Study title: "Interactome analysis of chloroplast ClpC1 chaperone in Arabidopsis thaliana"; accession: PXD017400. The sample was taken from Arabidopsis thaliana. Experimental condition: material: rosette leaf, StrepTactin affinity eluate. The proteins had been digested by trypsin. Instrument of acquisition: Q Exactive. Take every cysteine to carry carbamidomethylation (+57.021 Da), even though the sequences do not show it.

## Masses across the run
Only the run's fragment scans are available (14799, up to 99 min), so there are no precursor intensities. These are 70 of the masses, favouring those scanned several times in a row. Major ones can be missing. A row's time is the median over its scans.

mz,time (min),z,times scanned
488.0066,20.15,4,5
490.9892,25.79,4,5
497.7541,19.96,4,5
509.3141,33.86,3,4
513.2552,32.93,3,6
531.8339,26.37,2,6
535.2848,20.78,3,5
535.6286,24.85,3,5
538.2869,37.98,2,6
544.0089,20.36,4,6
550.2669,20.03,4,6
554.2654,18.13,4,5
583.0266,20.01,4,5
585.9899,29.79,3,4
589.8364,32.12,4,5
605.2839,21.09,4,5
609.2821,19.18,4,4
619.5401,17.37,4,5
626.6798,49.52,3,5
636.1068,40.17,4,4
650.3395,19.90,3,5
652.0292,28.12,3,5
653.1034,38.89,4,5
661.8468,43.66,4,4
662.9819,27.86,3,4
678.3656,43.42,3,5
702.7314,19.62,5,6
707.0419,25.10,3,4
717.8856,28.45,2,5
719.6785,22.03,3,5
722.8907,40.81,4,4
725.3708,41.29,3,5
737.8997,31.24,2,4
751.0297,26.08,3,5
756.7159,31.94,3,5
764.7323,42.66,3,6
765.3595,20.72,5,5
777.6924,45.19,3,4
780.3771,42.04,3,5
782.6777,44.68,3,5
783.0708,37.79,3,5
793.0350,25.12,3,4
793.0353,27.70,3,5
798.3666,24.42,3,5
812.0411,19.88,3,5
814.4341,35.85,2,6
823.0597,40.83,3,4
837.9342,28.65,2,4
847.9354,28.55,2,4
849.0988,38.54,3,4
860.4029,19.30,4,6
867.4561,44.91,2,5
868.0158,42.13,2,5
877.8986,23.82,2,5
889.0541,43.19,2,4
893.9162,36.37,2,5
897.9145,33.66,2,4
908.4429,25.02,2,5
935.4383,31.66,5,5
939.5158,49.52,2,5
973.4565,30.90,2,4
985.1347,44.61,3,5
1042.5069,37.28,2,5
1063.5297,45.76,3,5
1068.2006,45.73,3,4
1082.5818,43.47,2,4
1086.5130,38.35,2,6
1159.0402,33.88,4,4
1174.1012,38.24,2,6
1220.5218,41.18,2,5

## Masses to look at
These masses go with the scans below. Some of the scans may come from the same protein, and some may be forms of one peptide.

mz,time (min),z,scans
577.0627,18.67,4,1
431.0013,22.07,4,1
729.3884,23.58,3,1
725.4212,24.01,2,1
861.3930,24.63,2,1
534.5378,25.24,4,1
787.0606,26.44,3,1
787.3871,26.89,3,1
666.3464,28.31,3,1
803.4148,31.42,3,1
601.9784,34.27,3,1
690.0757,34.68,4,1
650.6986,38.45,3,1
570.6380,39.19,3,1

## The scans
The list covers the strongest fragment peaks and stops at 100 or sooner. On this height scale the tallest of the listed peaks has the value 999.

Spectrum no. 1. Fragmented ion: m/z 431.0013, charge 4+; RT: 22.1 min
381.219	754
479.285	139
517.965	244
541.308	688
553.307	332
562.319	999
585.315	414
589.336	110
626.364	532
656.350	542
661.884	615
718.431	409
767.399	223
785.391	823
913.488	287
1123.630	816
Fragment ions: 381.219 is y3 +PHK | 585.315 is y5 +GF | 656.350 is y6 +A | 785.391 is y7 +E | 913.488 is y8 +K | 1123.630 is y10 +PL | 562.319 is y10 2+ | 626.364 is y11 2+ +K | 661.884 is y12 2+ +A | 718.431 is y13 2+ +L | 479.285 is y13 3+ | 541.308 is y15 3+ +AD | 553.307 is y10-H2O 2+
Candidate peptides: {"VADLAKPLKEAGFPHK": "high"}
Source protein: Universal stress protein PHOS34 (PHOS34, Q8L4N1)

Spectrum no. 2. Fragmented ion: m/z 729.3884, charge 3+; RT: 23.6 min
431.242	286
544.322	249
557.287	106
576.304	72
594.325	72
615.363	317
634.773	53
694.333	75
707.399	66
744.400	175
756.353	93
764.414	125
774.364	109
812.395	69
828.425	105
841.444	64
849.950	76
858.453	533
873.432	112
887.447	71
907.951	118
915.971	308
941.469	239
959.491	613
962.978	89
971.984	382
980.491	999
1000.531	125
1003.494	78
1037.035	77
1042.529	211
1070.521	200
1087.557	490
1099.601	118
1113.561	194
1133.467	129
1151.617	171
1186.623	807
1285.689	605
Fragment ions: 431.242 is y4 | 544.322 is y5 +L | 615.363 is y6 +A | 744.400 is y7 +E | 858.453 is y8 +N | 959.491 is y9 +T | 1087.557 is y10 +Q | 1186.623 is y11 +V | 1285.689 is y12 +V | 707.399 is y13 2+ +K | 764.414 is y14 2+ +N | 915.971 is y17 2+ +DST | 980.491 is y18 2+ +E | 1037.035 is y19 2+ +I | 1000.531 is b9 | 1099.601 is b10 +V | 941.469 is y9-H2O | 1070.521 is y10-NH3 | 849.950 is y16-NH3 2+ | 971.984 is y18-NH3 2+ | 756.353 is b7-NH3
Candidate peptides: {"IIEDSTNKVVQTNEALGQAR": "high"}
Source protein: N-terminal acetyltransferase A complex auxiliary subunit NAA15 (NAA15, Q8VZM1)

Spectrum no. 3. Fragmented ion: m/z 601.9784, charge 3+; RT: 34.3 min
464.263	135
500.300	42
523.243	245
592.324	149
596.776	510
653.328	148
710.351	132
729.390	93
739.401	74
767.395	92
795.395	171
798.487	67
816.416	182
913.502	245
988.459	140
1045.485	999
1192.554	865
Fragment ions: 464.263 is y4 | 592.324 is y5 +Q | 729.390 is y6 +H | 816.416 is y7 +S | 988.459 is y9 +GD | 1045.485 is y10 +G | 523.243 is y10 2+ | 1192.554 is y11 +F | 596.776 is y11 2+ | 653.328 is y12 2+ +L | 710.351 is y13 2+ +N | 795.395 is y15 2+ +GL
Candidate peptides: {"TLGLNLFGGDSHQAAFR": "high"}
Source protein: DAR GTPase 3, chloroplastic (DGP3, Q8H1F6)

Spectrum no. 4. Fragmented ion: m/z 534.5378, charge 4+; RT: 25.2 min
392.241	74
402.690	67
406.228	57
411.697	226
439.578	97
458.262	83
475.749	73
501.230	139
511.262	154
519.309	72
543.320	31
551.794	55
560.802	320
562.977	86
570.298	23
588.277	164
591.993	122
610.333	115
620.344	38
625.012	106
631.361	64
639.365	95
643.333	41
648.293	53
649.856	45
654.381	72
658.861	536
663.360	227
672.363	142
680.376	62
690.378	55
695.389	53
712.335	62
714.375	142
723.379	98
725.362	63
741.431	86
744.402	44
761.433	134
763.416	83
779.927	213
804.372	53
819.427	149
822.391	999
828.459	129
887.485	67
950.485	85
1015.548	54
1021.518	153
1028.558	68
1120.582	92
Fragment ions: 588.277 is y5 | 822.391 is y7 +PH | 411.697 is y7 2+ | 950.485 is y8 +K | 475.749 is y8 2+ | 1021.518 is y9 +A | 511.262 is y9 2+ | 1120.582 is y10 +V | 560.802 is y10 2+ | 610.333 is y11 2+ +V | 658.861 is y12 2+ +P | 439.578 is y12 3+ | 723.379 is y13 2+ +E | 779.927 is y14 2+ +L | 562.977 is y15 3+ +K | 887.485 is y16 2+ +S | 591.993 is y16 3+ | 625.012 is y17 3+ +V | 663.360 is y18 3+ +D | 690.378 is b6 | 819.427 is b7 +E | 1015.548 is b9 +PV | 804.372 is y7-H2O | 402.690 is y7-H2O 2+ | 551.794 is y10-H2O 2+ | 649.856 is y12-H2O 2+ | 714.375 is y13-H2O 2+ | 672.363 is b6-H2O | 458.262 is internal SKLE
Candidate peptides: {"FDVSKLEPVVAKPHSPDNR": "high"}
Source protein: 3-isopropylmalate dehydratase large subunit, chloroplastic (IIL1, Q94AR8)

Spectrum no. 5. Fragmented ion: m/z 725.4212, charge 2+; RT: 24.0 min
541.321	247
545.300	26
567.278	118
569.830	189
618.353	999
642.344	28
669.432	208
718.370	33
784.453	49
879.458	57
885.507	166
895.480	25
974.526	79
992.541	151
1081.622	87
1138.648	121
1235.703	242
Fragment ions: 669.432 is y6 | 784.453 is y7 +D | 885.507 is y8 +T | 1081.622 is y10 +PV | 541.321 is y10 2+ | 1138.648 is y11 +G | 569.830 is y11 2+ | 1235.703 is y12 +P | 618.353 is y12 2+ | 567.278 is internal PGPVTD
Candidate peptides: {"TLPGPVTDPSKLPK": "fairly high"}
Source protein: Glutamine synthetase cytosolic isozyme 1-2 (GLN1-2, Q8LCE1) (or a close relative)

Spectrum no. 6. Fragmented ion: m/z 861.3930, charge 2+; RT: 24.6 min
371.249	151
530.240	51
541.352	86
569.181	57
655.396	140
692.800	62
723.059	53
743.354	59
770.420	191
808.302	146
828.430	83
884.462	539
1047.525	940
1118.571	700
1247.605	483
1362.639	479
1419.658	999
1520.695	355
Fragment ions: 371.249 is y3 +VPR | 541.352 is y5 +GL | 655.396 is y6 +N | 770.420 is y7 +D | 884.462 is y8 +N | 1047.525 is y9 +Y | 1118.571 is y10 +A | 1247.605 is y11 +E | 1362.639 is y12 +D | 1419.658 is y13 +G | 1520.695 is y14 +T
Candidate peptides: {"NSTGDEAYNDNGLVPR": "high"}
Source protein: Delta-aminolevulinic acid dehydratase 1, chloroplastic (HEMB1, Q9SFH9)

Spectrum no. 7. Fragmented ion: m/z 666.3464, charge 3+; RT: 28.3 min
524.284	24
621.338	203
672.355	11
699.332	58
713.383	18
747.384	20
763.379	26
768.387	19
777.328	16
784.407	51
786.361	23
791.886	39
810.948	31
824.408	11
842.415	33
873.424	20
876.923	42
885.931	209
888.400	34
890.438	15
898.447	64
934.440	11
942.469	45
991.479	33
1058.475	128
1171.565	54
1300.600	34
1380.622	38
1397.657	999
Fragment ions: 524.284 is y4 | 621.338 is y5 +P | 784.407 is y6 +Y | 898.447 is y7 +N | 1058.475 is y8 +C | 1171.565 is y9 +I | 1300.600 is y10 +E | 1397.657 is y11 +P | 699.332 is y11 2+ | 763.379 is y12 2+ +K | 791.886 is y13 2+ +G | 842.415 is y14 2+ +T | 885.931 is y15 2+ +S | 942.469 is y16 2+ +L | 1380.622 is y11-NH3 | 876.923 is y15-H2O 2+ | 777.328 is internal PEICNY
Candidate peptides: {"ILSTGKPEICNYPFTTR": "high"}
Source protein: P-loop containing nucleoside triphosphate hydrolases superfamily protein (PDE318, A0A1P8AP72)

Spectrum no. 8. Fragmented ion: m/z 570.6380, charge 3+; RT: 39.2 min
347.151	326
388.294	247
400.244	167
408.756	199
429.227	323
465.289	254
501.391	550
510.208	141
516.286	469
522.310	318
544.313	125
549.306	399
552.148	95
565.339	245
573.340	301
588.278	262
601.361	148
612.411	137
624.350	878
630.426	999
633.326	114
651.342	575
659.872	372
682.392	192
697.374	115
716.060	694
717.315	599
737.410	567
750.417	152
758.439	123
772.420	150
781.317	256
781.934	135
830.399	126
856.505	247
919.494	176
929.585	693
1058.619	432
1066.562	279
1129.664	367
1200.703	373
Fragment ions: 388.294 is y3 +LKK | 630.426 is y5 +EL | 408.756 is y6 2+ +W | 929.585 is y7 +L | 465.289 is y7 2+ | 1058.619 is y8 +E | 1129.664 is y9 +A | 565.339 is y9 2+ | 1200.703 is y10 +A | 682.392 is y11 2+ +Y | 781.934 is y13 2+ +AQ | 510.208 is b4 | 781.317 is b7 +AAE | 612.411 is y5-H2O | 400.244 is y6-NH3 2+ | 737.410 is y12-H2O 2+ | 588.278 is b6-CH4SO | 549.306 is parent-CH4SO 3+
Candidate peptides: {"M[Oxidation]AQYAAELWELLKK": "high"}
Source protein: Ferredoxin--NADP reductase, leaf isozyme 2, chloroplastic (LFNR2, Q8W493)

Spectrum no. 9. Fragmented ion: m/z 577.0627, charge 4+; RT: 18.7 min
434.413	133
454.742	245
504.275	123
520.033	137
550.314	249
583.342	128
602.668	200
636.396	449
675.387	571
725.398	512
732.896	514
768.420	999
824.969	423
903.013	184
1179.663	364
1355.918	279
Fragment ions: 636.396 is y5 | 1179.663 is y10 | 675.387 is y12 2+ +GI | 732.896 is y13 2+ +D | 768.420 is y14 2+ +A | 824.969 is y15 2+ +I | 550.314 is y15 3+ | 583.342 is y16 3+ +V | 903.013 is y17 2+ +G
Candidate peptides: {"EGQSVGVIADGIDKN[Deamidated]GKPHKVR": "medium"}
Source protein: Ferredoxin--NADP reductase, leaf isozyme 2, chloroplastic (LFNR2, Q8W493), if the peptide is right

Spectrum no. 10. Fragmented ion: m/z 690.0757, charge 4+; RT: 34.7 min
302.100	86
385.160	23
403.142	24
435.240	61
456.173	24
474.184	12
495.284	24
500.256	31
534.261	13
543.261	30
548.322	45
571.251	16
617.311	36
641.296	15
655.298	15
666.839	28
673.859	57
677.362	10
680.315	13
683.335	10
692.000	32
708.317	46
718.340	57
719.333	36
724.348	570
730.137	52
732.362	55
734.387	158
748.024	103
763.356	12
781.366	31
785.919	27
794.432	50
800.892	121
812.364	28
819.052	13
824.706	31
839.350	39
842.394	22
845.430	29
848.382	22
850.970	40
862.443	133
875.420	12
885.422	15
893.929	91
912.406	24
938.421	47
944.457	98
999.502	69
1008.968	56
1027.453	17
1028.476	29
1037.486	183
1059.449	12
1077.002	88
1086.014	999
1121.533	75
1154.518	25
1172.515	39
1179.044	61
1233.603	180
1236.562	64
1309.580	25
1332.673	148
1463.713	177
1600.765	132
Fragment ions: 435.240 is y3 +PYR | 548.322 is y4 +I | 677.362 is y5 +E | 734.387 is y6 +G | 862.443 is y7 +Q | 999.502 is y8 +H | 500.256 is y8 2+ | 1233.603 is y10 +FS | 617.311 is y10 2+ | 1332.673 is y11 +V | 666.839 is y11 2+ | 1463.713 is y12 +M | 732.362 is y12 2+ | 1600.765 is y13 +H | 800.892 is y13 2+ | 534.261 is y13 3+ | 893.929 is y14 2+ +W | 944.457 is y15 2+ +T | 1008.968 is y16 2+ +E | 1037.486 is y17 2+ +G | 692.000 is y17 3+ | 1086.014 is y18 2+ +P | 724.348 is y18 3+ | 1121.533 is y19 2+ +A | 748.024 is y19 3+ | 1179.044 is y20 2+ +D | 1236.562 is y21 2+ +D | 824.706 is y21 3+ | 848.382 is y22 3+ +A | 845.430 is y7-NH3 | 885.422 is y14-NH3 2+ | 1028.476 is y17-H2O 2+ | 1077.002 is y18-H2O 2+ | 302.100 is internal ADD | 571.251 is internal PGETW | 708.317 is internal PGETWH
Candidate peptides: {"ITADDAPGETWHMVFSHQGEIPYR": "high"}
Source protein: Ferredoxin--NADP reductase, leaf isozyme 2, chloroplastic (LFNR2, Q8W493)

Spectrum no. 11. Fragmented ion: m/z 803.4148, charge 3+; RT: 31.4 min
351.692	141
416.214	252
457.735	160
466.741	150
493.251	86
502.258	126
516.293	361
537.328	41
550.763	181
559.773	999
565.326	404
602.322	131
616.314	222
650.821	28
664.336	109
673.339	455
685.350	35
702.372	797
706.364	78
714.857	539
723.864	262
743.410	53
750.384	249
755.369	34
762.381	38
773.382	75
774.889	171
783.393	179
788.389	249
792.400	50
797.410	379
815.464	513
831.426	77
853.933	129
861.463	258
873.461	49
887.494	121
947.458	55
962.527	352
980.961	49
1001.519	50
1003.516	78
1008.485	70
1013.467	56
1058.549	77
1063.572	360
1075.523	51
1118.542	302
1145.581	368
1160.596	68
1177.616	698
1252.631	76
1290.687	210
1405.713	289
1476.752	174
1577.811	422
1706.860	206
Fragment ions: 516.293 is y5 | 815.464 is y7 +LW | 962.527 is y8 +F | 1063.572 is y9 +T | 1177.616 is y10 +N | 1290.687 is y11 +I | 1405.713 is y12 +D | 1476.752 is y13 +A | 1577.811 is y14 +T | 565.326 is b5 | 702.372 is b6 +H | 351.692 is b6 2+ | 831.426 is b7 +E | 416.214 is b7 2+ | 466.741 is b8 2+ +T | 1003.516 is b9 +A | 502.258 is b9 2+ | 1118.542 is b10 +D | 559.773 is b10 2+ | 616.314 is b11 2+ +I | 673.339 is b12 2+ +N | 723.864 is b13 2+ +T | 1706.860 is b15 +FL | 853.933 is b15 2+ | 1160.596 is y10-NH3 | 685.350 is b6-NH3 | 457.735 is b8-H2O 2+ | 493.251 is b9-H2O 2+ | 550.763 is b10-H2O 2+ | 664.336 is b12-H2O 2+ | 714.857 is b13-H2O 2+ | 788.389 is b14-H2O 2+ | 537.328 is a5 | 797.410 is parent-H2O 3+
Candidate peptides: {"RLTGHHETADINTFLWGVANR": "high"}
Source protein: Glutamine synthetase cytosolic isozyme 1-2 (GLN1-2, Q8LCE1) (or a close relative)

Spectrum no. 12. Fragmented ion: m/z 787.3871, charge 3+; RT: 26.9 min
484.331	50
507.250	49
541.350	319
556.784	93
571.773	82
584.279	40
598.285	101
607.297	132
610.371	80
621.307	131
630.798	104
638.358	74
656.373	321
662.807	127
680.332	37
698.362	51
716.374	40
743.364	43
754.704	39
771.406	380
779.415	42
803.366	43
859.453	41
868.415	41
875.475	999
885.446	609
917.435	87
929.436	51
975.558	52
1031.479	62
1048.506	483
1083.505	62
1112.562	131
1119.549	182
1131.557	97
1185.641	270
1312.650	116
Fragment ions: 484.331 is y4 | 541.350 is y5 +G | 656.373 is y6 +N[Deamidated] | 771.406 is y7 +D | 885.446 is y8 +N | 1048.506 is y9 +Y | 1119.549 is y10 +A | 1112.562 is b11 | 556.784 is b11 2+ | 621.307 is b12 2+ +E | 1312.650 is b13 +A | 868.415 is y8-NH3 | 1031.479 is y9-NH3
Candidate peptides: {"VPEALKNSTGDEAYNDN[Deamidated]GLVPR": "fairly high"}
Source protein: Delta-aminolevulinic acid dehydratase 1, chloroplastic (HEMB1, Q9SFH9)

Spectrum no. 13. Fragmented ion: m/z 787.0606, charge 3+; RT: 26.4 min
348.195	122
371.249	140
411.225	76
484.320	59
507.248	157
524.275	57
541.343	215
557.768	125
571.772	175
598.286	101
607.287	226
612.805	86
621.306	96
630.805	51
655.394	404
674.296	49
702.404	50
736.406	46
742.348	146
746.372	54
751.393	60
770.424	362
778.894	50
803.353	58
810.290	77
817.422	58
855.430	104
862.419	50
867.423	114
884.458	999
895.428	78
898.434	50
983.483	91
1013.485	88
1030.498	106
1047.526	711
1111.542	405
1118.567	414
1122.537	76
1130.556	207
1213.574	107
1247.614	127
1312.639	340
Against scan 12, this peptide measures about 0.98 Da lighter. The peaks in common include that scan's b12 2+, b13, y4 and y5. Shifted by that mass: that scan's y6 to 655.394, y7 to 770.424, y8 to 884.458, y9 to 1047.526, y10 to 1118.567.
Fragment ions: 371.249 is y3 +VPR | 484.320 is y4 +L | 541.343 is y5 +G | 655.394 is y6 +N | 770.424 is y7 +D | 884.458 is y8 +N | 1047.526 is y9 +Y | 524.275 is y9 2+ | 1118.567 is y10 +A | 1247.614 is y11 +E | 1130.556 is y21 2+ | 621.306 is b12 2+ | 1312.639 is b13 +A | 867.423 is y8-NH3 | 1030.498 is y9-NH3 | 411.225 is b8-H2O 2+ | 612.805 is b12-NH3 2+
Candidate peptides: {"VPEALKNSTGDEAYNDNGLVPR": "fairly high"}
Source protein: Delta-aminolevulinic acid dehydratase 1, chloroplastic (HEMB1, Q9SFH9)

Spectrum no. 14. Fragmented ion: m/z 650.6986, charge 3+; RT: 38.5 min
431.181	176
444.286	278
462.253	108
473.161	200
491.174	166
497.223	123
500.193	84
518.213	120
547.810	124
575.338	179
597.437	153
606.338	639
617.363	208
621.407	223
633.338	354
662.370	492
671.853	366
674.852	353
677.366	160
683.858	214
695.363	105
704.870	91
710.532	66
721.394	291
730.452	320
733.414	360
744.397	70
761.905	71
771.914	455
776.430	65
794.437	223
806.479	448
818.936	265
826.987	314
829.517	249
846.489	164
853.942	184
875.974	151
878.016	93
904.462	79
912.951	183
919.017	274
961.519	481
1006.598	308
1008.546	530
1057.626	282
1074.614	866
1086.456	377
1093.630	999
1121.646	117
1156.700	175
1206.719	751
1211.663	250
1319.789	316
Fragment ions: 444.286 is y4 | 806.479 is y7 +SFK | 1006.598 is y9 +SI | 1093.630 is y10 +S | 1206.719 is y11 +L | 1319.789 is y12 +L | 919.017 is y17 2+ | 431.181 is b4 | 518.213 is b5 +S | 500.193 is b5-H2O
Candidate peptides: {"LSDDSLLLSSISFKPSLK": "high"}
Source protein: Ubiquitin-like domain-containing CTD phosphatase (At4g06599, Q8W3M6)
Probably mixed in: VPTPNVSVVDLVINVEKK, charge 3, m/z 650.72; its peaks: 617.363 is y5 | 730.452 is y6 | 829.517 is y7 | 1008.546 is b10 | 1057.626 is y9 | 1156.700 is y10

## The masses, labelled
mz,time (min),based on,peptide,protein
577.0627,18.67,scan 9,EGQSVGVIADGIDKN[Deamidated]GKPHKVR (uncertain),"LFNR2, if the peptide is right"
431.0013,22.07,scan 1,VADLAKPLKEAGFPHK,PHOS34
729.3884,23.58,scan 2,IIEDSTNKVVQTNEALGQAR,NAA15
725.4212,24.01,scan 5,TLPGPVTDPSKLPK,GLN1-2 (or a close relative)
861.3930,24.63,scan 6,NSTGDEAYNDNGLVPR,HEMB1
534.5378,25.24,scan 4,FDVSKLEPVVAKPHSPDNR,IIL1
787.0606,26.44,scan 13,VPEALKNSTGDEAYNDNGLVPR,HEMB1
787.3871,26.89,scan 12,VPEALKNSTGDEAYNDN[Deamidated]GLVPR,HEMB1
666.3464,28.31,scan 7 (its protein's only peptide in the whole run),ILSTGKPEICNYPFTTR,PDE318 (rests on one peptide)
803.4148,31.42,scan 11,RLTGHHETADINTFLWGVANR,GLN1-2 (or a close relative)
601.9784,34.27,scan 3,TLGLNLFGGDSHQAAFR,DGP3
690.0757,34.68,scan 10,ITADDAPGETWHMVFSHQGEIPYR,LFNR2
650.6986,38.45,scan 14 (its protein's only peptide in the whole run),LSDDSLLLSSISFKPSLK,At4g06599 (rests on one peptide)
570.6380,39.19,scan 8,M[Oxidation]AQYAAELWELLKK,LFNR2

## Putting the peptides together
- Scans 5 and 11: 2 peptides of Glutamine synthetase cytosolic isozyme 1-2 (GLN1-2, Q8LCE1). These scans cover residues 39-52 and 291-311 of its 356 residues. Each could also come from a close relative.
- Scans 6, 12 and 13: 2 peptides of Delta-aminolevulinic acid dehydratase 1, chloroplastic (HEMB1, Q9SFH9). These scans cover residues 182-203 of its 430 residues.
- Scans 8 and 10: 2 peptides of Ferredoxin--NADP reductase, leaf isozyme 2, chloroplastic (LFNR2, Q8W493). These scans cover residues 103-126 and 306-319 of its 369 residues. Scan 9 may belong here too.